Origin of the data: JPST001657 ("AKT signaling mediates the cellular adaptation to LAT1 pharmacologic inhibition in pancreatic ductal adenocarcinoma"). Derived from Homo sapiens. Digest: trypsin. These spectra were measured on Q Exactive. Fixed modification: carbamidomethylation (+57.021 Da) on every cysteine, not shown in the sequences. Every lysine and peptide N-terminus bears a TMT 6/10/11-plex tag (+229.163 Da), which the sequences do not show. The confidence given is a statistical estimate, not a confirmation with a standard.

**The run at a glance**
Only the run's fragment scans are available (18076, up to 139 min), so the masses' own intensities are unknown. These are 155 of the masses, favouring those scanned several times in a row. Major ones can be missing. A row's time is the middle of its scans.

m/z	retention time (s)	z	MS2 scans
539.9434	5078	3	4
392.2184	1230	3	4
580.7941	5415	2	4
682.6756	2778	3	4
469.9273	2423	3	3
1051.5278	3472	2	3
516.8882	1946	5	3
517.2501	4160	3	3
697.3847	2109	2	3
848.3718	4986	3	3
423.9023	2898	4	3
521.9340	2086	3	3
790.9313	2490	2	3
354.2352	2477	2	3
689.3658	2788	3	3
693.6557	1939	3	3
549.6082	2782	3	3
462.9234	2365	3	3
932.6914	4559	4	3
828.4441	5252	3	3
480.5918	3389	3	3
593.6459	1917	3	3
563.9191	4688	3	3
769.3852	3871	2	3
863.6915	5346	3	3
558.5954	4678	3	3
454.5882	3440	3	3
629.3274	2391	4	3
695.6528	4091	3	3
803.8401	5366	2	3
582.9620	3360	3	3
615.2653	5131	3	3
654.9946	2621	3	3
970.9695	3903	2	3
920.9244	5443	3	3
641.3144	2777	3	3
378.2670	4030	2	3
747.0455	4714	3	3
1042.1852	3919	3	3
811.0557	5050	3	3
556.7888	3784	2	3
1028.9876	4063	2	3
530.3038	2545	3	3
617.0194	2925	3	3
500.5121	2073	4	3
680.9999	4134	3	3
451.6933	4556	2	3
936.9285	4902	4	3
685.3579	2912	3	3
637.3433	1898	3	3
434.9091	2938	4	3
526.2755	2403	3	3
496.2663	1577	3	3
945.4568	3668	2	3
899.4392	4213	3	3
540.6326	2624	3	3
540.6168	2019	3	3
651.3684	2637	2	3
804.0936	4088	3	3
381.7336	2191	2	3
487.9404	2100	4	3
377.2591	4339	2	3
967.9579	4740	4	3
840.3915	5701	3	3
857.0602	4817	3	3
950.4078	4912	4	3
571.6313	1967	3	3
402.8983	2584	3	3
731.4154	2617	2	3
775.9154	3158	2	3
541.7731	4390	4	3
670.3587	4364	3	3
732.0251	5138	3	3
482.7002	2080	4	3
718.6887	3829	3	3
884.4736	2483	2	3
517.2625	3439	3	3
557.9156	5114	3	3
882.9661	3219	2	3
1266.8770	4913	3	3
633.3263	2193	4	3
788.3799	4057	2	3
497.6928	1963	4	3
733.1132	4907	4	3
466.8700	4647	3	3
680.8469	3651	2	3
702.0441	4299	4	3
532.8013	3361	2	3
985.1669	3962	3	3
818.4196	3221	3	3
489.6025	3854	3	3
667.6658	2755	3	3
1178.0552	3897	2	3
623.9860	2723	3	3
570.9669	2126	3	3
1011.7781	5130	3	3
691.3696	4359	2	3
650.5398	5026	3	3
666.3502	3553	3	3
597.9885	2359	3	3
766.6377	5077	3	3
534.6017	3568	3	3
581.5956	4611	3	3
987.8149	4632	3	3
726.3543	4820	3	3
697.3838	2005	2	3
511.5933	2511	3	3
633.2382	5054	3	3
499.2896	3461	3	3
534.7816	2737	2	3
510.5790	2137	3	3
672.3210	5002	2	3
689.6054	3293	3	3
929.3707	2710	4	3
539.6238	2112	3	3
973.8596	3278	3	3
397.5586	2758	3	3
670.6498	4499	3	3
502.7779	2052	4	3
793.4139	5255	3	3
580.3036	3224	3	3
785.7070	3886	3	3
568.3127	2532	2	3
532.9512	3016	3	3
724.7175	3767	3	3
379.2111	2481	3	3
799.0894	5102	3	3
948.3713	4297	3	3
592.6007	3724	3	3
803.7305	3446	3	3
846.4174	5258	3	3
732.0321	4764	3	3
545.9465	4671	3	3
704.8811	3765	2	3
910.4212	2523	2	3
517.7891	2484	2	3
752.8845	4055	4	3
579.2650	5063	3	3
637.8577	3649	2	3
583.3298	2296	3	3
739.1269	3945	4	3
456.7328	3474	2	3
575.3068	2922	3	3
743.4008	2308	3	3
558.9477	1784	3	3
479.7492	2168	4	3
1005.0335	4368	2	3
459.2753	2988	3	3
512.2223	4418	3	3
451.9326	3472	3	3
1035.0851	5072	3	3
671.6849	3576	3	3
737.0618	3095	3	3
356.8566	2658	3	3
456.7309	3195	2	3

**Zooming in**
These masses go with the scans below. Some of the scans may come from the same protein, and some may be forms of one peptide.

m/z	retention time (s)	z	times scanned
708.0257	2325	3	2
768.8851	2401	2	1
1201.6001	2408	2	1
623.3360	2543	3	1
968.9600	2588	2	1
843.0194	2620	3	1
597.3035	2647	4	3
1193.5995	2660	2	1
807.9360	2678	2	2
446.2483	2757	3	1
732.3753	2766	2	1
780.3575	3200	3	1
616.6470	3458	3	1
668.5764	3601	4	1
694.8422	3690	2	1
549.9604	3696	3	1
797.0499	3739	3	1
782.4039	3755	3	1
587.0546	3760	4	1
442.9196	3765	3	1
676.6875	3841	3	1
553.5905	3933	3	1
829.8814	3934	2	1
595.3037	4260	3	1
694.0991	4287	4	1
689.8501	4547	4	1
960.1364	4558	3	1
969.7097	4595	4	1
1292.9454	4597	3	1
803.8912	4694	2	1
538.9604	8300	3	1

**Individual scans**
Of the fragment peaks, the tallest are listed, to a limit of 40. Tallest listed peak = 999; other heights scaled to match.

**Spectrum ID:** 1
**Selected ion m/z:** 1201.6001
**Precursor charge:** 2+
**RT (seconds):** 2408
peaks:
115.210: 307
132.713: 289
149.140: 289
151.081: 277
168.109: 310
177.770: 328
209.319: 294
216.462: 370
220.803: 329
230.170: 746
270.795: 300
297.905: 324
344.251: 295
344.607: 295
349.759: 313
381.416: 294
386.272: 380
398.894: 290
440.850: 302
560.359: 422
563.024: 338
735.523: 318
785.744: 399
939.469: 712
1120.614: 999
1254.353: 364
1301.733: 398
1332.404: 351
Marked peaks: 560.359 (y3), 386.272 (b1), 1301.733 (y8-H3PO4), 939.469 (b6-CH4SO), 230.170 (whole tag)
What it could be:
1. RPM[Oxidation]EEDGEEKS[Phospho]PSK: 60%
2. something else: 40%
From: Interleukin enhancer-binding factor 3 (ILF3, Q12906), if the peptide is right

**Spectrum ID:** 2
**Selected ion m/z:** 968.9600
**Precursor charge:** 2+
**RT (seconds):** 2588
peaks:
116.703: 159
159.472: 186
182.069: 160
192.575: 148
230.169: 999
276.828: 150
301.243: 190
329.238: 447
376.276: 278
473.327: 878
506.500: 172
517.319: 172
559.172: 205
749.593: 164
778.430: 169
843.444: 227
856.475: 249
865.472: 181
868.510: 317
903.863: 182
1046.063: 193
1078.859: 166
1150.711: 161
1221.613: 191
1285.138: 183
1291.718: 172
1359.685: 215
Marked peaks: 376.276 (y1), 473.327 (y2), 329.238 (b1), 517.319 (b3), 868.510 (y6-CH4SO), 301.243 (a1), 230.169 (whole tag)
What it could be:
1. VTSSM[Oxidation]SS[Phospho]PSM[Oxidation]QPK: 30%
2. VTSS[Phospho]M[Oxidation]SSPSM[Oxidation]QPK: 20%
3. VTSSM[Oxidation]SSPS[Phospho]M[Oxidation]QPK: 15%
4. VTSSM[Oxidation]S[Phospho]SPSM[Oxidation]QPK: 15%
5. something else: 20%
Same sequence; the site is what is uncertain.
From: Liprin-alpha-1 (PPFIA1, Q13136)

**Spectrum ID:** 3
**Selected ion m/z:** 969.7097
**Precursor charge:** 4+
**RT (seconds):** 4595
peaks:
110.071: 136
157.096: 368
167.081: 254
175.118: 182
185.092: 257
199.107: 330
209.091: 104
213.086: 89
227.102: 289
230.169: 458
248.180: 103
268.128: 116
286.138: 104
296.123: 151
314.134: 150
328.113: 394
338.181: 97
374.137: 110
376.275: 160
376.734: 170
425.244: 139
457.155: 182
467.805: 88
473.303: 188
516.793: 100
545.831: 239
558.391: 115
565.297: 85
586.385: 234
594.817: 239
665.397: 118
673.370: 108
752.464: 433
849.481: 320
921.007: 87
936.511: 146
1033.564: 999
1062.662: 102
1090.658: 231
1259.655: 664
Marked peaks: 175.118 (y1), 338.181 (y2), 665.397 (y5), 849.481 (y7), 425.244 (y7²⁺), 936.511 (y8), 1033.564 (y9), 1259.655 (y11), 473.303 (b2), 586.385 (b3), 594.817 (b8²⁺), 752.464 (b5-H3PO4), 376.734 (b5-H3PO4²⁺), 1090.658 (b8-H3PO4), 545.831 (b8-H3PO4²⁺), 558.391 (a3), 157.096 (int PS-CO), 167.081 (int PS-H2O), 185.092 (int PS), 199.107 (int TP), 209.091 (int PE-H2O), 213.086 (int PD), 227.102 (int PE), 268.128 (int PST-H2O), 286.138 (int PST), 296.123 (int TPD-H2O), 314.134 (int TPD), 328.113 (int PDD), 374.137 (int PEM[Oxidation]), 457.155 (int PDDE), 565.297 (int PLQPE), 230.169 (whole tag)
What it could be:
1. SRIPS[Phospho]PLQPEM[Oxidation]QGTPDDEPSEPEPSPSTLIYR: 90%
From: Protein lin-37 homolog (LIN37, Q96GY3)

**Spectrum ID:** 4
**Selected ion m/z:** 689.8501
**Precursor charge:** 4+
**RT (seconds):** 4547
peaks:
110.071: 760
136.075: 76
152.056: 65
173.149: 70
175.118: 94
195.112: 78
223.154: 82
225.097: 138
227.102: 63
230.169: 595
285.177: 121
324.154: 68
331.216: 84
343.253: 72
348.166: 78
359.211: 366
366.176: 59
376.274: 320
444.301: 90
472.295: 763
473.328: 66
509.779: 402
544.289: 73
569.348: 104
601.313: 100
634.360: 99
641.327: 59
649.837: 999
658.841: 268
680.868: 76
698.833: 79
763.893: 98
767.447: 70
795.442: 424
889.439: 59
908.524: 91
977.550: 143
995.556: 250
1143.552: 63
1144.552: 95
Marked peaks: 376.274 (y1), 634.360 (y3), 509.779 (y6²⁺), 359.211 (b1), 472.295 (b2), 569.348 (b3), 795.442 (b5), 908.524 (b6), 995.556 (b7), 680.868 (b10²⁺), 544.289 (y7-H3PO4²⁺), 601.313 (y8-H3PO4²⁺), 649.837 (y9-H3PO4²⁺), 763.893 (y11-H3PO4²⁺), 977.550 (b7-H2O), 331.216 (a1), 444.301 (a2), 767.447 (a5), 195.112 (int PP), 225.097 (int SH), 227.102 (int PE), 324.154 (int PPE), 366.176 (int HLD), 110.071 (imm(H)), 230.169 (whole tag)
What it could be:
1. ELPPELSHLDPNS[Phospho]PMREEK: 99%
From: Chromatin remodeling regulator CECR2 (CECR2, Q9BXF3)

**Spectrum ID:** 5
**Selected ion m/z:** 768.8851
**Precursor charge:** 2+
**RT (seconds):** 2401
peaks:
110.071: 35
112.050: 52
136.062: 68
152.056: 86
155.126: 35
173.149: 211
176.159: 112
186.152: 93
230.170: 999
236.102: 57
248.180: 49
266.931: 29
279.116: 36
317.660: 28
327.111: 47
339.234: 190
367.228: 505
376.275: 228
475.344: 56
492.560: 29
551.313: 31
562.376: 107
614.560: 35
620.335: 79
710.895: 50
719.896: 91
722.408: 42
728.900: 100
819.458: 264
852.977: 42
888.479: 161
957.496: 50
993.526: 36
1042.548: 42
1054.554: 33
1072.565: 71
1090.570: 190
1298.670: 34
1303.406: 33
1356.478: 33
Marked peaks: 376.275 (y1), 475.344 (y2), 562.376 (y3), 722.408 (y4), 819.458 (y5), 367.228 (b1), 551.313 (b3), 888.479 (y6-H3PO4), 1072.565 (y8-H3PO4), 620.335 (b4-H3PO4), 339.234 (a1), 719.896 (precursor-H3PO4²⁺), 110.071 (imm(H)), 230.170 (whole tag)
What it could be:
1. HPSS[Phospho]PCSVK: 99%
From: Bromodomain-containing protein 1 (BRD1, O95696)

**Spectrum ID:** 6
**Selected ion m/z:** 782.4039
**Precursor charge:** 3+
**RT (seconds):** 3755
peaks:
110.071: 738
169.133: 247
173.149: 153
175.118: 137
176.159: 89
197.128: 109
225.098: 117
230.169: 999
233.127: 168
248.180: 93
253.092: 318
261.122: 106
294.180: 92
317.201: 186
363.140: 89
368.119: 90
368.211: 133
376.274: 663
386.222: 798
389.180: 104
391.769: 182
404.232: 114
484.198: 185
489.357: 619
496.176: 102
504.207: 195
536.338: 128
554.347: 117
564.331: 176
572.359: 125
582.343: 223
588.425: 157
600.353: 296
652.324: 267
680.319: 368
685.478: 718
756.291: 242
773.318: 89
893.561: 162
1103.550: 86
Marked peaks: 376.274 (y1), 489.357 (y2), 588.425 (y3), 685.478 (y4), 391.769 (y5²⁺), 317.201 (b1), 484.198 (b2), 680.319 (b4), 893.561 (y6-NH3), 386.222 (b2-H3PO4), 582.343 (b4-H3PO4), 652.324 (a4), 169.133 (int PV-CO), 197.128 (int PV), 225.098 (int DH-CO), 233.127 (int PY-CO), 253.092 (int DH), 261.122 (int PY), 294.180 (int PVP), 368.119 (int DHD), 389.180 (int PYQ), 496.176 (int QDHD), 504.207 (int PYQD), 756.291 (int PYQDHD), 110.071 (imm(H)), 230.169 (whole tag)
What it could be:
1. SS[Phospho]PVPYQDHDQPPVLK: 98%
From: Histone-lysine N-methyltransferase, H3 lysine-79 specific (DOT1L, Q8TEK3)

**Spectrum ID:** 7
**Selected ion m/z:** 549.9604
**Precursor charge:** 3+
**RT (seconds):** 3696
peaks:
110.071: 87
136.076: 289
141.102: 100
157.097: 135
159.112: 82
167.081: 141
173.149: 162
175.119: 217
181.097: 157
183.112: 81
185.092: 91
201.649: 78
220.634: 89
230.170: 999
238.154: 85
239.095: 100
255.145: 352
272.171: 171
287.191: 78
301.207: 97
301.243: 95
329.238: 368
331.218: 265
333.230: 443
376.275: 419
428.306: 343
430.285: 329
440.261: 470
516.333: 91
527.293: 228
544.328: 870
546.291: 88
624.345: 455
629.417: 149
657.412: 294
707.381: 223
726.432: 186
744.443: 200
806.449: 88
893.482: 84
Marked peaks: 175.119 (y1), 272.171 (y2), 440.261 (y4), 220.634 (y4²⁺), 527.293 (y5), 624.345 (y6), 331.218 (b1), 430.285 (b2), 544.328 (b3), 657.412 (b4), 744.443 (b5), 255.145 (y2-NH3), 707.381 (y7-H3PO4), 806.449 (y8-H3PO4), 893.482 (y9-H3PO4), 726.432 (b5-H2O), 516.333 (a3), 629.417 (a4), 157.097 (int PS-CO), 167.081 (int PS-H2O), 185.092 (int PS), 230.170 (whole tag)
What it could be:
1. TVNLSVT[Phospho]PSPAPR: 99%
From: Phosphatase and actin regulator 4 (PHACTR4, Q8IZ21)

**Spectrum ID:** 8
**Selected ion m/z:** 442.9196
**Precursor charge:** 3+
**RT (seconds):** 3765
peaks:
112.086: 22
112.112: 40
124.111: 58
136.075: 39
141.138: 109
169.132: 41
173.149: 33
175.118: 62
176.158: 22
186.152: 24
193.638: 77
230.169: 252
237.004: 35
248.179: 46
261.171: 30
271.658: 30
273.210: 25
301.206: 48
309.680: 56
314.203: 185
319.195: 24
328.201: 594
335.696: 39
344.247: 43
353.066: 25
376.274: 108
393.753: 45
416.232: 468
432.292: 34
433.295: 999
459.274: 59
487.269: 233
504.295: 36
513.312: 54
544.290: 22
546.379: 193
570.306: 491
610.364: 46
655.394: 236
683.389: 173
Marked peaks: 376.274 (y1), 433.295 (y2), 546.379 (y3), 301.206 (b1), 416.232 (b2), 487.269 (b3), 570.306 (b4-H3PO4), 683.389 (b5-H3PO4), 273.210 (a1), 459.274 (a3), 230.169 (whole tag)
What it could be:
1. ADAT[Phospho]LIGK: 99%
From: Protein TANC1 (TANC1, Q9C0D5)

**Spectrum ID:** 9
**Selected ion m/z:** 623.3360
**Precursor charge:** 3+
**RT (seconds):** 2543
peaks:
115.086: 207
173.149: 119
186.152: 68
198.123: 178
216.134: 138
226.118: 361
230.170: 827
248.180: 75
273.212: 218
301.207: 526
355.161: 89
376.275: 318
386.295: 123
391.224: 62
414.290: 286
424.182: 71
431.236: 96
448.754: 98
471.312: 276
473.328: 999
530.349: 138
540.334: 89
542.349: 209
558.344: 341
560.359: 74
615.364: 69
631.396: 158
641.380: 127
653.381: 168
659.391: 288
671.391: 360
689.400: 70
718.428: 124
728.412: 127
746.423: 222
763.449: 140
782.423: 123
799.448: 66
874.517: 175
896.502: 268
Marked peaks: 376.275 (y1), 473.328 (y2), 560.359 (y3), 874.517 (y7), 301.207 (b1), 542.349 (y3-H2O), 896.502 (b8-H3PO4), 273.212 (a1), 230.170 (whole tag)
What it could be:
1. ASAGT[Phospho]PSLSAGVSPK: 70%
2. something else: 30%
From: Histone-lysine N-methyltransferase, H3 lysine-79 specific (DOT1L, Q8TEK3), if the peptide is right

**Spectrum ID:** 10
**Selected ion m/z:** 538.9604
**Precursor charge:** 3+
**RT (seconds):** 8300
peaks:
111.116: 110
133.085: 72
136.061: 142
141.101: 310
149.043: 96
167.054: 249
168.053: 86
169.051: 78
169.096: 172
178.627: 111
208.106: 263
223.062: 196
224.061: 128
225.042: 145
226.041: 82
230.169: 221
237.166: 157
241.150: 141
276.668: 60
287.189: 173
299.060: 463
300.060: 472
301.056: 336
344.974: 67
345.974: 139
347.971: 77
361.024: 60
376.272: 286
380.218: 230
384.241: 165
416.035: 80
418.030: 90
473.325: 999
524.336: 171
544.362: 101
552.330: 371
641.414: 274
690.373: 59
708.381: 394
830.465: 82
Marked peaks: 376.272 (y1), 473.325 (y2), 237.166 (y2²⁺), 544.362 (y3), 641.414 (y4), 287.189 (b1), 384.241 (b2), 552.330 (b4), 708.381 (b6-H3PO4), 524.336 (a4), 230.169 (whole tag)
What it could be:
1. GPPASS[Phospho]PAPAPK: 90%
2. GPPAS[Phospho]SPAPAPK: 10%
Same sequence; the site is what is uncertain.
From: Zyxin (ZYX, Q15942)

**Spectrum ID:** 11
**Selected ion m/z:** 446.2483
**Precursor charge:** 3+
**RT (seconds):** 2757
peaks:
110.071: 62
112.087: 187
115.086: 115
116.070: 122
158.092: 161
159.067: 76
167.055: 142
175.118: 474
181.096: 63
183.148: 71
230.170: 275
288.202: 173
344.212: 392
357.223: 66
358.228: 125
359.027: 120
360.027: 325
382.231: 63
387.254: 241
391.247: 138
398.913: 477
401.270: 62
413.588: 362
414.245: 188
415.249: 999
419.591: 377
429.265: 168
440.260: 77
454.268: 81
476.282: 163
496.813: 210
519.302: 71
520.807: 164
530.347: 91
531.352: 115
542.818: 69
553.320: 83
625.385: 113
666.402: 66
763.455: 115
Marked peaks: 175.118 (y1), 288.202 (y2), 344.212 (b1), 415.249 (b2), 625.385 (b4), 391.247 (b5²⁺), 158.092 (y1-NH3), 357.223 (y3-H3PO4), 476.282 (b7-H3PO4²⁺), 387.254 (a2), 413.588 (precursor-H3PO4³⁺), 112.087 (imm(R-NH3)), 230.170 (whole tag)
What it could be:
1. NAPLRTS[Phospho]IR: 95%
2. NAPLRT[Phospho]SIR: 5%
Same sequence; the site is what is uncertain.
From: Protein TANC1 (TANC1, Q9C0D5)

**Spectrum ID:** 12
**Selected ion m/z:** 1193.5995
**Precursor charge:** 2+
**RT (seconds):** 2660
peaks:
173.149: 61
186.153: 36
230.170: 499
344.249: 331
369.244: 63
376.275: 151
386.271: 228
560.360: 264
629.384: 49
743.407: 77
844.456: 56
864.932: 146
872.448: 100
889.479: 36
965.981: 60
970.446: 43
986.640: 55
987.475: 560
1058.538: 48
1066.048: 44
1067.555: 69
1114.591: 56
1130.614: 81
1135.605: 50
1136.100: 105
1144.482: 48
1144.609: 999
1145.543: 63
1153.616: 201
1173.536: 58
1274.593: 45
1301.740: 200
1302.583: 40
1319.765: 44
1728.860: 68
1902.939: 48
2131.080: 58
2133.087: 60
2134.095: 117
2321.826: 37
Marked peaks: 376.275 (y1), 560.360 (y3), 386.271 (b1), 743.407 (b4), 872.448 (b5), 987.475 (b6), 1173.536 (b8), 1302.583 (b9), 629.384 (y4-H3PO4), 986.640 (y5-H3PO4), 1301.740 (y8-H3PO4), 1902.939 (y13-H3PO4), 970.446 (b6-NH3), 1728.860 (b11-H3PO4), 864.932 (b11-H3PO4²⁺), 844.456 (a5), 1145.543 (a8), 1274.593 (a9), 1144.609 (precursor-H3PO4²⁺), 230.170 (whole tag)
What it could be:
1. RPMEEDGEEKS[Phospho]PSK: 99%
From: Interleukin enhancer-binding factor 3 (ILF3, Q12906)

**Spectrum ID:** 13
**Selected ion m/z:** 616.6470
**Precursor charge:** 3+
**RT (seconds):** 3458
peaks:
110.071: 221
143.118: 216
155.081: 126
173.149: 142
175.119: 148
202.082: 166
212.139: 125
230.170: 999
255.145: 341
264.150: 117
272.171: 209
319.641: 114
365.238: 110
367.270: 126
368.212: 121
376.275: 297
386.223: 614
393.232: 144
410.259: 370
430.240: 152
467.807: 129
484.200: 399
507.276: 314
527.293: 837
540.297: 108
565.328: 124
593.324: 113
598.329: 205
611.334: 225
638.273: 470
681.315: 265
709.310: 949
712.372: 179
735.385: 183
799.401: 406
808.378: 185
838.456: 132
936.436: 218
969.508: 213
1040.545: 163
Marked peaks: 175.119 (y1), 272.171 (y2), 430.240 (y4), 527.293 (y5), 264.150 (y5²⁺), 598.329 (y6), 712.372 (y7), 799.401 (y8), 969.508 (y10), 1040.545 (y11), 484.200 (b2), 638.273 (b4), 709.310 (b5), 808.378 (b6), 936.436 (b8), 255.145 (y2-NH3), 386.223 (b2-H3PO4), 540.297 (b4-H3PO4), 611.334 (b5-H3PO4), 838.456 (b8-H3PO4), 681.315 (a5), 155.081 (int PG), 202.082 (int SN), 230.170 (whole tag)
What it could be:
1. SS[Phospho]PGAVAGLSNAPGTPR: 95%
2. S[Phospho]SPGAVAGLSNAPGTPR: 5%
Same sequence; the site is what is uncertain.
From: Single-stranded DNA-binding protein 4 (SSBP4, Q9BWG4)

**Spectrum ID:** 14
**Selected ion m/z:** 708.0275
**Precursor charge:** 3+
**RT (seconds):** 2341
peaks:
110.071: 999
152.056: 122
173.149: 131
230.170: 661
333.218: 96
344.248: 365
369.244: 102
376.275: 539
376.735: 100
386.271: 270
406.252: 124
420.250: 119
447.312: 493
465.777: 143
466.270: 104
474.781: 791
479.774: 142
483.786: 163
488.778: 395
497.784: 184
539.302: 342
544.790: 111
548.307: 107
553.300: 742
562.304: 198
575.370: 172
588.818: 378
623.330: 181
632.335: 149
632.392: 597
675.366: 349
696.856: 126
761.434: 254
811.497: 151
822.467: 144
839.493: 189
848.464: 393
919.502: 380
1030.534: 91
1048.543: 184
Marked peaks: 376.275 (y1), 447.312 (y2), 575.370 (y3), 632.392 (y4), 761.434 (y5), 848.464 (y6), 919.502 (y7), 1048.543 (y8), 386.271 (b1), 1030.534 (y8-H2O), 333.218 (b4-H3PO4²⁺), 376.735 (b5-H3PO4²⁺), 839.493 (b6-H3PO4), 420.250 (b6-H3PO4²⁺), 488.778 (b7-H3PO4²⁺), 553.300 (b8-H3PO4²⁺), 588.818 (b9-H3PO4²⁺), 632.335 (b10-H3PO4²⁺), 696.856 (b11-H3PO4²⁺), 675.366 (precursor-H3PO4³⁺), 110.071 (imm(H)), 230.170 (whole tag)
What it could be:
1. RPLS[Phospho]SSHEASEGQAK: 85%
2. RPLSS[Phospho]SHEASEGQAK: 10%
Same sequence; the site is what is uncertain.
From: Phosphatase and actin regulator 4 (PHACTR4, Q8IZ21)

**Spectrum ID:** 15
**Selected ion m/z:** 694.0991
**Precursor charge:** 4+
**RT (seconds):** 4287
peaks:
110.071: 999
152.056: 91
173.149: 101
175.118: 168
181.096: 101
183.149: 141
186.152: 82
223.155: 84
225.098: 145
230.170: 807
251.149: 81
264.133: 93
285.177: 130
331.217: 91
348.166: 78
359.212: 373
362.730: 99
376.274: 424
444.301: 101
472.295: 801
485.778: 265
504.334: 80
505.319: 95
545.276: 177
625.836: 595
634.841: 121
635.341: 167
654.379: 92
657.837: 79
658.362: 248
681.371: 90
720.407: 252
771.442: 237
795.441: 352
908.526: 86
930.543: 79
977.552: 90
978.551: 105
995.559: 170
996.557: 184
Marked peaks: 376.274 (y1), 505.319 (y2), 359.212 (b1), 472.295 (b2), 795.441 (b5), 908.526 (b6), 995.559 (b7), 657.837 (y9-H3PO4²⁺), 977.552 (b7-H2O), 331.217 (a1), 444.301 (a2), 223.155 (int HL-CO), 225.098 (int SH), 251.149 (int HL), 110.071 (imm(H)), 230.170 (whole tag), 978.551 (b7-H2O M+1), 996.557 (b7 M+1)
What it could be:
1. ELPPELSHLDPNS[Phospho]PM[Oxidation]REEK as its M+1 isotope: 90%
From: Chromatin remodeling regulator CECR2 (CECR2, Q9BXF3)

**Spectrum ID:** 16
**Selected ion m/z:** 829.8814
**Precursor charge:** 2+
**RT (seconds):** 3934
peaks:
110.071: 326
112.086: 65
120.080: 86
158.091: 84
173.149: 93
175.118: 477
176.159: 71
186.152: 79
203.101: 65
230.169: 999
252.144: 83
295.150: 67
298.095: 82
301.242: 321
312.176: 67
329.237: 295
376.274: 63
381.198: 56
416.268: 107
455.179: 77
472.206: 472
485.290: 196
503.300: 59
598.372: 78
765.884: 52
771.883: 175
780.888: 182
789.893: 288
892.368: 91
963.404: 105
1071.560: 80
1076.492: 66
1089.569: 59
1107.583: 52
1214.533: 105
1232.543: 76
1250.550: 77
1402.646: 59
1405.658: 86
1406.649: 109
Marked peaks: 175.118 (y1), 312.176 (y2), 472.206 (y3), 892.368 (y7), 963.404 (y8), 1076.492 (y9), 329.237 (b1), 416.268 (b2), 158.091 (y1-NH3), 295.150 (y2-NH3), 455.179 (y3-NH3), 1232.543 (y11-H3PO4), 485.290 (b3-H3PO4), 598.372 (b4-H3PO4), 1089.569 (b9-H3PO4), 301.242 (a1), 780.888 (precursor-H3PO4²⁺), 298.095 (int CH), 110.071 (imm(H)), 112.086 (imm(R-NH3)), 120.080 (imm(F)), 230.169 (whole tag)
What it could be:
1. VSS[Phospho]LAGFTDCHR: 98%
From: Transient receptor potential cation channel subfamily M member 7 (TRPM7, Q96QT4)

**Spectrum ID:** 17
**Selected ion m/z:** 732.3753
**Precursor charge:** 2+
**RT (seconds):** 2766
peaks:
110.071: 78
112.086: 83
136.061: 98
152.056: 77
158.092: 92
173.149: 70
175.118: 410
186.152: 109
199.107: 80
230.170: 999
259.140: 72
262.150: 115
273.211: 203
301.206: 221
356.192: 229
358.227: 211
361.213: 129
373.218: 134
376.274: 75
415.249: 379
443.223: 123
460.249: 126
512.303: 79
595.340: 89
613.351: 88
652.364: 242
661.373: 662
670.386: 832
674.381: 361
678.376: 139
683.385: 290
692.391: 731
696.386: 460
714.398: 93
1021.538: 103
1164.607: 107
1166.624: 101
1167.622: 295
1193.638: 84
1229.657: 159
Marked peaks: 175.118 (y1), 373.218 (y3), 460.249 (y4), 670.386 (y6), 301.206 (b1), 358.227 (b2), 415.249 (b3), 512.303 (b4), 613.351 (b5), 158.092 (y1-NH3), 259.140 (y2-NH3), 356.192 (y3-NH3), 443.223 (y4-NH3), 595.340 (b5-H2O), 696.386 (b6-H3PO4), 273.211 (a1), 683.385 (precursor-H3PO4²⁺), 199.107 (int PT), 112.086 (imm(R-NH3)), 230.170 (whole tag)
What it could be:
1. AGGPTT[Phospho]PLSPTR: 95%
From: Lamin-B1 (LMNB1, P20700)

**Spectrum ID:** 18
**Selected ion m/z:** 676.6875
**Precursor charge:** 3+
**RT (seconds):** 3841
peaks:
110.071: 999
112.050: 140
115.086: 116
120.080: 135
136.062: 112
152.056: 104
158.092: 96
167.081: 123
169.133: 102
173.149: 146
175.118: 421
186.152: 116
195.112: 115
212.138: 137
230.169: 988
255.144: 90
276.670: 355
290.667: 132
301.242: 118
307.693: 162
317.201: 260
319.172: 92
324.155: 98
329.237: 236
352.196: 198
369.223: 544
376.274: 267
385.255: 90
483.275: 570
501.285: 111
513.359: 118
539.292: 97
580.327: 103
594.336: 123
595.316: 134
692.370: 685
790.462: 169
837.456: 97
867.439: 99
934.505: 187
Marked peaks: 175.118 (y1), 369.223 (y3), 595.316 (y5), 692.370 (y6), 317.201 (b1), 158.092 (y1-NH3), 255.144 (y2-NH3), 352.196 (y3-NH3), 483.275 (b3-H3PO4), 580.327 (b4-H3PO4), 790.462 (b6-H3PO4), 195.112 (int PP), 324.155 (int PPE), 110.071 (imm(H)), 230.169 (whole tag)
What it could be:
1. SPS[Phospho]PPLPTHIPPEPPR: 85%
2. SPSPPLPT[Phospho]HIPPEPPR: 15%
Same sequence; the site is what is uncertain.
From: Phosphatase and actin regulator 4 (PHACTR4, Q8IZ21)

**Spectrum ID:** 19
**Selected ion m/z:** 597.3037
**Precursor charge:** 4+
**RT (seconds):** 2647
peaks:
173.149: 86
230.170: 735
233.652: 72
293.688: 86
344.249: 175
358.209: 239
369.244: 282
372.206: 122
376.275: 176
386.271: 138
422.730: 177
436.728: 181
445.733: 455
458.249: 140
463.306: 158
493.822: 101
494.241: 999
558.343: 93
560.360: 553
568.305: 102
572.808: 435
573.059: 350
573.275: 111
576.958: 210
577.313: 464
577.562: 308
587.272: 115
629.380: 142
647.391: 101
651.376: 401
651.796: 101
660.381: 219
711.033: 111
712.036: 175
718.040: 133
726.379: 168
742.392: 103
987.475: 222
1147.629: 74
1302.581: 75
Same neutral mass as scan 12, in a different charge state and at about the same time. The peaks in common include that scan's b1, b6, b9, y1 and y3.
Marked peaks: 376.275 (y1), 463.306 (y2), 560.360 (y3), 386.271 (b1), 372.206 (b4²⁺), 436.728 (b5²⁺), 987.475 (b6), 494.241 (b6²⁺), 587.272 (b8²⁺), 1302.581 (b9), 651.796 (b9²⁺), 629.380 (y4-H3PO4), 493.822 (y5-H3PO4²⁺), 558.343 (y6-H3PO4²⁺), 651.376 (y8-H3PO4²⁺), 233.652 (b2-NH3²⁺), 726.379 (b4-NH3), 572.808 (precursor-H3PO4⁴⁺), 230.170 (whole tag), 573.059 (precursor-H3PO4⁴⁺ M+1)
What it could be:
1. RPMEEDGEEKS[Phospho]PSK: 99%
From: Interleukin enhancer-binding factor 3 (ILF3, Q12906)

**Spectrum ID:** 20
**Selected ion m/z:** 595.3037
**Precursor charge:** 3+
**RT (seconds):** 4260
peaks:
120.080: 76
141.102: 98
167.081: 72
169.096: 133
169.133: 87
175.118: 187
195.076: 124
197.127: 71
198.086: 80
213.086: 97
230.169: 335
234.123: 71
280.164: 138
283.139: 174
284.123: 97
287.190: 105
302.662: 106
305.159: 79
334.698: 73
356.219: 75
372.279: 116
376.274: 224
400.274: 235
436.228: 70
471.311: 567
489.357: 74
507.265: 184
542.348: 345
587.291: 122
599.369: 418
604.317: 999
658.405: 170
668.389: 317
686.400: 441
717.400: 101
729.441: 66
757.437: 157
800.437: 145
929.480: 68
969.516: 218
Marked peaks: 175.118 (y1), 436.228 (y3), 507.265 (y4), 604.317 (y5), 302.662 (y5²⁺), 717.400 (y6), 287.190 (b1), 400.274 (b2), 471.311 (b3), 542.348 (b4), 599.369 (b5), 686.400 (b6), 757.437 (b7), 305.159 (y2-NH3), 587.291 (y5-NH3), 800.437 (y7-H3PO4), 929.480 (y8-H3PO4), 668.389 (b6-H2O), 969.516 (b9-H3PO4), 372.279 (a2), 658.405 (a6), 729.441 (a7), 141.102 (int PA-CO), 169.096 (int PA), 283.139 (int PAN), 120.080 (imm(F)), 230.169 (whole tag)
What it could be:
1. GLAAGSAET[Phospho]LPANFR: 99%
From: Liprin-alpha-1 (PPFIA1, Q13136)

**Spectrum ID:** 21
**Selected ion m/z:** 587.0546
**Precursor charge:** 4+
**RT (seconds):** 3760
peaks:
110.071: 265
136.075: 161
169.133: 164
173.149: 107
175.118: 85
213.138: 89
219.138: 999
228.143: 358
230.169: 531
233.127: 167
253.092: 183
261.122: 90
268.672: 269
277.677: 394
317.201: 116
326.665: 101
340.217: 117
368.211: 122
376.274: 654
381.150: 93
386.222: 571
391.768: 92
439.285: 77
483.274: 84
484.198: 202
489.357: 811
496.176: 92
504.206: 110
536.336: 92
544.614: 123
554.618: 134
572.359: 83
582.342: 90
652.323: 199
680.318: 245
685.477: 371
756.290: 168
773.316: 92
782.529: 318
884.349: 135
Same neutral mass as scan 6, at another charge and at about the same time. Shared peaks include that scan's b1, b2, b4, y1, y2, y4 and y5²⁺.
Marked peaks: 376.274 (y1), 489.357 (y2), 685.477 (y4), 782.529 (y5), 391.768 (y5²⁺), 317.201 (b1), 484.198 (b2), 680.318 (b4), 386.222 (b2-H3PO4), 483.274 (b3-H3PO4), 582.342 (b4-H3PO4), 652.323 (a4), 233.127 (int PY-CO), 253.092 (int DH), 261.122 (int PY), 381.150 (int QDH), 496.176 (int QDHD), 504.206 (int PYQD), 756.290 (int PYQDHD), 110.071 (imm(H)), 136.075 (imm(Y)), 230.169 (whole tag)
What it could be:
1. SS[Phospho]PVPYQDHDQPPVLK: 98%
From: Histone-lysine N-methyltransferase, H3 lysine-79 specific (DOT1L, Q8TEK3)

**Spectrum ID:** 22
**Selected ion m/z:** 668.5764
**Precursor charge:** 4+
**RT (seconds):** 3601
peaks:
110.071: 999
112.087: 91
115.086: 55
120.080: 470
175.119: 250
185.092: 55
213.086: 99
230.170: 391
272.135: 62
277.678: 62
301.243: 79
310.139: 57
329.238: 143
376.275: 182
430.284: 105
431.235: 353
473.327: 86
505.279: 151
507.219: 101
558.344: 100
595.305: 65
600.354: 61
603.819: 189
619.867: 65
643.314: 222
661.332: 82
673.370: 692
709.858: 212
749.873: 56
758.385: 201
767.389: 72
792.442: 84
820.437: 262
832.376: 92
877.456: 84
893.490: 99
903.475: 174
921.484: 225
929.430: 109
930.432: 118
Marked peaks: 175.119 (y1), 431.235 (y4), 643.314 (y6), 505.279 (y9²⁺), 329.238 (b1), 430.284 (b2), 558.344 (b3), 673.370 (b4), 820.437 (b5), 921.484 (b6), 272.135 (y2-NH3), 603.819 (y11-H3PO4²⁺), 661.332 (y12-H3PO4²⁺), 709.858 (y13-H3PO4²⁺), 758.385 (y14-H3PO4²⁺), 903.475 (b6-H2O), 301.243 (a1), 792.442 (a5), 893.490 (a6), 185.092 (int PD-CO), 213.086 (int PD), 310.139 (int PPD), 110.071 (imm(H)), 112.087 (imm(R-NH3)), 120.080 (imm(F)), 230.170 (whole tag)
What it could be:
1. VTQDFTHPPDQS[Phospho]PLRPDAANR: 99%
From: TBC1 domain family member 2A (TBC1D2, Q9BYX2)

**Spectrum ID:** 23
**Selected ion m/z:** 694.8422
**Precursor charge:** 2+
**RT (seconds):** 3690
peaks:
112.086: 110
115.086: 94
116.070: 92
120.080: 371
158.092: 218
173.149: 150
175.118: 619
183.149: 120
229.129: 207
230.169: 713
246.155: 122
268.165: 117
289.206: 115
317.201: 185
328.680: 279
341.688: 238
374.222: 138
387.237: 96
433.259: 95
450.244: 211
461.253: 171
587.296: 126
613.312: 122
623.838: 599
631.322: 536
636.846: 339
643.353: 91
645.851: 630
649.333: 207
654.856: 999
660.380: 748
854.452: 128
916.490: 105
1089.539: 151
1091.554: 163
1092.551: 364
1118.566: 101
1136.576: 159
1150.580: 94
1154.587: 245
Marked peaks: 175.118 (y1), 246.155 (y2), 450.244 (y4), 660.380 (y6), 317.201 (b1), 374.222 (b2), 461.253 (b3), 158.092 (y1-NH3), 229.129 (y2-NH3), 643.353 (y6-NH3), 631.322 (b5-H3PO4), 289.206 (a1), 433.259 (a3), 645.851 (precursor-H3PO4²⁺), 268.165 (int PLG), 112.086 (imm(R-NH3)), 120.080 (imm(F)), 230.169 (whole tag)
What it could be:
1. SGSTS[Phospho]PLGFAR: 85%
2. SGST[Phospho]SPLGFAR: 15%
Same sequence; the site is what is uncertain.
From: Serine/threonine-protein kinase ULK1 (ULK1, O75385)

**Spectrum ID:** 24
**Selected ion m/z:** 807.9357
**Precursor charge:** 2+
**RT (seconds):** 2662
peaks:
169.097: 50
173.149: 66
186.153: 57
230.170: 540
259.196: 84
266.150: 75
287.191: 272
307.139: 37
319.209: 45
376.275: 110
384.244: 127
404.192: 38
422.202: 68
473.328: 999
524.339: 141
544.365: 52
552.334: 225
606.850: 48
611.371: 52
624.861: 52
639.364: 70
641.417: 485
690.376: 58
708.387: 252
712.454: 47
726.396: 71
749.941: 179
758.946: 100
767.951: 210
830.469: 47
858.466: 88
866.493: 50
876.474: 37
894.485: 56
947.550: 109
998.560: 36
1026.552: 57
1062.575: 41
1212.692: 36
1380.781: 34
The same neutral mass as scan 10, at another charge, but 94 min earlier. The peaks in common include that scan's b1, b2, b4, y1, y2, y3 and y4.
Marked peaks: 376.275 (y1), 473.328 (y2), 544.365 (y3), 641.417 (y4), 712.454 (y5), 287.191 (b1), 384.244 (b2), 552.334 (b4), 639.364 (b5), 708.387 (b6-H3PO4), 876.474 (b8-H3PO4), 259.196 (a1), 524.339 (a4), 611.371 (a5), 758.946 (precursor-H3PO4²⁺), 169.097 (int PA), 266.150 (int PPA), 230.170 (whole tag)
What it could be:
1. GPPASS[Phospho]PAPAPK: 98%
From: Zyxin (ZYX, Q15942)

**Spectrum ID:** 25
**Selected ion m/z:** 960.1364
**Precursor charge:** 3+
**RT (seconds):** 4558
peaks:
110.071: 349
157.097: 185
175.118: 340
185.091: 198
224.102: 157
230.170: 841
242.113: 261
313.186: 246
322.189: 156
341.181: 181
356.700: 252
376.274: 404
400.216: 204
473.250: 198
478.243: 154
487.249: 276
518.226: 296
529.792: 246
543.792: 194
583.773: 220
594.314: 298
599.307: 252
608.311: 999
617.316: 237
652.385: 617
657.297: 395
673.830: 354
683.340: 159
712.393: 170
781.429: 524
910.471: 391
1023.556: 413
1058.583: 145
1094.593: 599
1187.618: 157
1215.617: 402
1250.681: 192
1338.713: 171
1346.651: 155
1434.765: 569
Marked peaks: 175.118 (y1), 652.385 (y6), 781.429 (y7), 910.471 (y8), 1023.556 (y9), 1094.593 (y10), 1250.681 (y12), 1434.765 (y14), 322.189 (b3²⁺), 657.297 (b9²⁺), 313.186 (b3-H2O²⁺), 712.393 (b4-H3PO4), 356.700 (b4-H3PO4²⁺), 400.216 (b5-H3PO4²⁺), 487.249 (b7-H3PO4²⁺), 543.792 (b8-H3PO4²⁺), 583.773 (b8-H2O²⁺), 1215.617 (b9-H3PO4), 608.311 (b9-H3PO4²⁺), 1346.651 (b10-H3PO4), 673.830 (b10-H3PO4²⁺), 157.097 (int GV), 185.091 (int PS), 224.102 (int PSG-H2O), 242.113 (int PSG), 341.181 (int PSGV), 110.071 (imm(H)), 230.170 (whole tag)
What it could be:
1. RQES[Phospho]SSSLEMPSGVALEEGAHVLR: 90%
2. RQESS[Phospho]SSLEMPSGVALEEGAHVLR: 10%
Same sequence; the site is what is uncertain.
From: Trafficking protein particle complex subunit 10 (TRAPPC10, P48553)

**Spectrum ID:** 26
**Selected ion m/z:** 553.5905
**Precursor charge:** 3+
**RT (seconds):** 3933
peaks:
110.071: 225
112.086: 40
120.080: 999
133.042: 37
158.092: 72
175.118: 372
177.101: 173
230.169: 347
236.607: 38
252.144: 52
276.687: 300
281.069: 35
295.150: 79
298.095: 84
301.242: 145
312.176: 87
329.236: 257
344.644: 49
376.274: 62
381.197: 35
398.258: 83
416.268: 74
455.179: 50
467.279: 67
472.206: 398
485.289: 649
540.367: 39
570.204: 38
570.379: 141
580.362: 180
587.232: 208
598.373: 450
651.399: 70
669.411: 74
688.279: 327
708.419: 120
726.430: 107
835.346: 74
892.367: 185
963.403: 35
The same neutral mass as scan 16, in a different charge state and at about the same time. Shared peaks include scan 16's b1, b2, y1, y2, y3, y7 and y8.
Marked peaks: 175.118 (y1), 312.176 (y2), 472.206 (y3), 236.607 (y3²⁺), 587.232 (y4), 688.279 (y5), 344.644 (y5²⁺), 835.346 (y6), 892.367 (y7), 963.403 (y8), 329.236 (b1), 416.268 (b2), 158.092 (y1-NH3), 295.150 (y2-NH3), 455.179 (y3-NH3), 570.204 (y4-NH3), 398.258 (b2-H2O), 485.289 (b3-H3PO4), 598.373 (b4-H3PO4), 669.411 (b5-H3PO4), 726.430 (b6-H3PO4), 301.242 (a1), 298.095 (int CH), 110.071 (imm(H)), 112.086 (imm(R-NH3)), 120.080 (imm(F)), 133.042 (imm(C(cam))), 230.169 (whole tag)
What it could be:
1. VSS[Phospho]LAGFTDCHR: 95%
From: Transient receptor potential cation channel subfamily M member 7 (TRPM7, Q96QT4)

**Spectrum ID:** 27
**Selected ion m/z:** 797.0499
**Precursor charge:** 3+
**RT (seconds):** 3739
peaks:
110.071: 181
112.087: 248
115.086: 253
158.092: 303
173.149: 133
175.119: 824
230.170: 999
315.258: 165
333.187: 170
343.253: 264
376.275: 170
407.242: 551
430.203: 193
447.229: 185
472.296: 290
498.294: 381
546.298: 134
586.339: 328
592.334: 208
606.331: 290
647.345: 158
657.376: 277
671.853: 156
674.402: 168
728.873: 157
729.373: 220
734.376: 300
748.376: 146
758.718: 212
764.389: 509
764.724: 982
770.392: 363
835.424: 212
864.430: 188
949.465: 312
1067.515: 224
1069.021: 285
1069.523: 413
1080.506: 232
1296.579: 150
Marked peaks: 175.119 (y1), 333.187 (y3), 447.229 (y4), 546.298 (y5), 647.345 (y6), 734.376 (y7), 835.424 (y8), 949.465 (y9), 1080.506 (y10), 1296.579 (y12), 343.253 (b1), 472.296 (b2), 586.339 (b3), 657.376 (b4), 407.242 (b5²⁺), 158.092 (y1-NH3), 430.203 (y4-NH3), 498.294 (b7-H3PO4²⁺), 606.331 (b9-H3PO4²⁺), 671.853 (b10-H3PO4²⁺), 728.873 (b11-H3PO4²⁺), 315.258 (a1), 764.389 (precursor-H3PO4³⁺), 112.087 (imm(R-NH3)), 230.170 (whole tag), 729.373 (b11-H3PO4²⁺ M+1), 764.724 (precursor-H3PO4³⁺ M+1)
What it could be:
1. LENARLS[Phospho]SEMNTSTVNSAR: 99%
From: Lamin-B1 (LMNB1, P20700)

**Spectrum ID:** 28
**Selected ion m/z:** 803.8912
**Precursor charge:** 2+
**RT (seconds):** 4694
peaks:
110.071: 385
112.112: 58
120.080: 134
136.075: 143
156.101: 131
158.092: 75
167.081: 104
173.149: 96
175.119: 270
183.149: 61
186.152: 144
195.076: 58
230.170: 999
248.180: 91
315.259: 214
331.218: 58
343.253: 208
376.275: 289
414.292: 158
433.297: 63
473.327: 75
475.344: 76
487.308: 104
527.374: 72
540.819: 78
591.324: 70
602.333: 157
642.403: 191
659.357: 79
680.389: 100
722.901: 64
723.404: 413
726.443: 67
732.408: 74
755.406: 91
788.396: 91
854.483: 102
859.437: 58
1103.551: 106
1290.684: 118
Marked peaks: 175.119 (y1), 343.253 (b1), 414.292 (b2), 527.374 (b3), 642.403 (b4), 158.092 (y1-NH3), 591.324 (y5-H3PO4), 854.483 (b6-CH4SO), 315.259 (a1), 136.075 (imm(Y)), 230.170 (whole tag)
What it could be:
1. LALDM[Oxidation]EIS[Phospho]AYR: 95%
From: Lamin-B1 (LMNB1, P20700)

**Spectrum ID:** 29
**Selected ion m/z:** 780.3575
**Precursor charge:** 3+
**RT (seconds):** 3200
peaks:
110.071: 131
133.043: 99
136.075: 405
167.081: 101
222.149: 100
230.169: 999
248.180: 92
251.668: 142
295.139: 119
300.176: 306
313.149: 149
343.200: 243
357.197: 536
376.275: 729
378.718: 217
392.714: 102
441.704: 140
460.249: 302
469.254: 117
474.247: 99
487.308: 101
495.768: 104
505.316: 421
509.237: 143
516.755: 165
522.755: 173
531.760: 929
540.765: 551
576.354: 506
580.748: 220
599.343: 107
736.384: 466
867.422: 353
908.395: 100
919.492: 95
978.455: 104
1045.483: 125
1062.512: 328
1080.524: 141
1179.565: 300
Marked peaks: 376.275 (y1), 505.316 (y2), 576.354 (y3), 736.384 (y4), 867.422 (y5), 1179.565 (y8), 222.149 (b2²⁺), 441.704 (b6²⁺), 580.748 (b8²⁺), 487.308 (y2-H2O), 978.455 (y6-NH3), 599.343 (b4-H3PO4), 300.176 (b4-H3PO4²⁺), 357.197 (b5-H3PO4²⁺), 392.714 (b6-H3PO4²⁺), 474.247 (b7-H3PO4²⁺), 1062.512 (b8-H3PO4), 531.760 (b8-H3PO4²⁺), 295.139 (int PSQ-H2O), 313.149 (int PSQ), 133.043 (imm(C(cam))), 136.075 (imm(Y)), 230.169 (whole tag)
What it could be:
1. GRSS[Phospho]NAYDPSQMCAEK: 70%
2. GRS[Phospho]SNAYDPSQMCAEK: 30%
Same sequence; the site is what is uncertain.
From: Bromodomain adjacent to zinc finger domain protein 1A (BAZ1A, Q9NRL2)

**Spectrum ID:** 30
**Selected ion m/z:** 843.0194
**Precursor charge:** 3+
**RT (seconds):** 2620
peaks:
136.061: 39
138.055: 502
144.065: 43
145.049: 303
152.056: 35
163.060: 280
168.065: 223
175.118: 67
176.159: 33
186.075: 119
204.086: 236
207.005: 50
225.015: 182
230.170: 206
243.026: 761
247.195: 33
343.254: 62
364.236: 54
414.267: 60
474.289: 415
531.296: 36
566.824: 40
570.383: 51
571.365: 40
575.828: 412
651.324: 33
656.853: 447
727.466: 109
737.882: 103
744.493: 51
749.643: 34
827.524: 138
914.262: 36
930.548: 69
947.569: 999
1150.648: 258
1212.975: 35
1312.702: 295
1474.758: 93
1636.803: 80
Marked peaks: no assignments
What it could be: unknown

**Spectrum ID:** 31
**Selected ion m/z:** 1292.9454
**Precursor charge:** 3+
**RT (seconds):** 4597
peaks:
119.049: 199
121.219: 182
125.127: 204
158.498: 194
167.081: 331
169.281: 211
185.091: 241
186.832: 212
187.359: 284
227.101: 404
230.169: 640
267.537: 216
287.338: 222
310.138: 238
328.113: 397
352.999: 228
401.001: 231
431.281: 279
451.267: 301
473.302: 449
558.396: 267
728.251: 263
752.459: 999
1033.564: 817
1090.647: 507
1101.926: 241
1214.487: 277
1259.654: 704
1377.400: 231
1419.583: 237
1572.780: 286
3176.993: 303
Marked peaks: 451.267 (y3), 1033.564 (y9), 1259.654 (y11), 1572.780 (y14), 473.302 (b2), 752.459 (b5-H3PO4), 1090.647 (b8-H3PO4), 558.396 (a3), 167.081 (int PS-H2O), 185.091 (int PS), 227.101 (int PE), 328.113 (int PDD), 230.169 (whole tag)
What it could be:
1. SRIPS[Phospho]PLQPEM[Oxidation]QGTPDDEPSEPEPSPSTLIYR as its M+1 isotope: 55%
2. something else: 45%
From: Protein lin-37 homolog (LIN37, Q96GY3), if the peptide is right

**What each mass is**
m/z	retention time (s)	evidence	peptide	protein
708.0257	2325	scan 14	RPLS[Phospho]SSHEASEGQAK (site uncertain)	PHACTR4
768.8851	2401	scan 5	HPSS[Phospho]PCSVK	BRD1
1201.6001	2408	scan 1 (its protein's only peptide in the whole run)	RPM[Oxidation]EEDGEEKS[Phospho]PSK (uncertain)	ILF3, if the peptide is right (rests on one peptide)
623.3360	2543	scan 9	ASAGT[Phospho]PSLSAGVSPK (uncertain)	DOT1L, if the peptide is right
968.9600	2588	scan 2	VTSSM[Oxidation]SS[Phospho]PSM[Oxidation]QPK (site uncertain)	PPFIA1
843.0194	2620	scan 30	no label	-
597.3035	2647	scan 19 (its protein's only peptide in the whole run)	RPMEEDGEEKS[Phospho]PSK	ILF3 (rests on one peptide)
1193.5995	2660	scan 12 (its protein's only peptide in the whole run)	RPMEEDGEEKS[Phospho]PSK	ILF3 (rests on one peptide)
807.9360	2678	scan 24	GPPASS[Phospho]PAPAPK	ZYX
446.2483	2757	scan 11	NAPLRTS[Phospho]IR (site uncertain)	TANC1
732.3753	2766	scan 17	AGGPTT[Phospho]PLSPTR	LMNB1
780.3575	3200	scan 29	GRSS[Phospho]NAYDPSQMCAEK (site uncertain)	BAZ1A
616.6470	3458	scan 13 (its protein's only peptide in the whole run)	SS[Phospho]PGAVAGLSNAPGTPR (site uncertain)	SSBP4 (rests on one peptide)
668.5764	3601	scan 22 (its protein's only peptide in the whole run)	VTQDFTHPPDQS[Phospho]PLRPDAANR	TBC1D2 (rests on one peptide)
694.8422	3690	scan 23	SGSTS[Phospho]PLGFAR (site uncertain)	ULK1
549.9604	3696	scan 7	TVNLSVT[Phospho]PSPAPR	PHACTR4
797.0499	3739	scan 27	LENARLS[Phospho]SEMNTSTVNSAR	LMNB1
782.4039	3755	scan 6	SS[Phospho]PVPYQDHDQPPVLK	DOT1L
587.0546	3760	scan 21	SS[Phospho]PVPYQDHDQPPVLK	DOT1L
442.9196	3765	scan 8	ADAT[Phospho]LIGK	TANC1
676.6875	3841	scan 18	SPS[Phospho]PPLPTHIPPEPPR (site uncertain)	PHACTR4
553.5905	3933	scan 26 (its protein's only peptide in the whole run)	VSS[Phospho]LAGFTDCHR	TRPM7 (rests on one peptide)
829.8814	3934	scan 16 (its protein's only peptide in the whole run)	VSS[Phospho]LAGFTDCHR	TRPM7 (rests on one peptide)
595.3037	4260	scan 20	GLAAGSAET[Phospho]LPANFR	PPFIA1
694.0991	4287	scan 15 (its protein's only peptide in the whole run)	ELPPELSHLDPNS[Phospho]PM[Oxidation]REEK as its M+1 isotope	CECR2 (rests on one peptide)
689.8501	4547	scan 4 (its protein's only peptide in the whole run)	ELPPELSHLDPNS[Phospho]PMREEK	CECR2 (rests on one peptide)
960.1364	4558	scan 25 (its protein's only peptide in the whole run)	RQES[Phospho]SSSLEMPSGVALEEGAHVLR (site uncertain)	TRAPPC10 (rests on one peptide)
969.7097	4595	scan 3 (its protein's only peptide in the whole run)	SRIPS[Phospho]PLQPEM[Oxidation]QGTPDDEPSEPEPSPSTLIYR	LIN37 (rests on one peptide)
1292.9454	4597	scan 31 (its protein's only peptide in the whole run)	SRIPS[Phospho]PLQPEM[Oxidation]QGTPDDEPSEPEPSPSTLIYR as its M+1 isotope (uncertain)	LIN37, if the peptide is right (rests on one peptide)
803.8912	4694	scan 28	LALDM[Oxidation]EIS[Phospho]AYR	LMNB1
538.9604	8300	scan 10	GPPASS[Phospho]PAPAPK (site uncertain)	ZYX

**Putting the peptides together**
- Scans 2 and 20: 2 peptides of Liprin-alpha-1 (PPFIA1, Q13136). These scans cover residues 1151-1178 of its 1202 residues.
- Scans 7, 14 and 18: 3 peptides of Phosphatase and actin regulator 4 (PHACTR4, Q8IZ21). These scans cover residues 173-187, 220-232 and 342-357 of its 702 residues.
- Scans 8 and 11: 2 peptides of Protein TANC1 (TANC1, Q9C0D5). These scans cover residues 333-341 and 684-691 of its 1861 residues.
- Scans 17, 27 and 28: 3 peptides of Lamin-B1 (LMNB1, P20700). These scans cover residues 15-26, 272-290 and 368-378 of its 586 residues.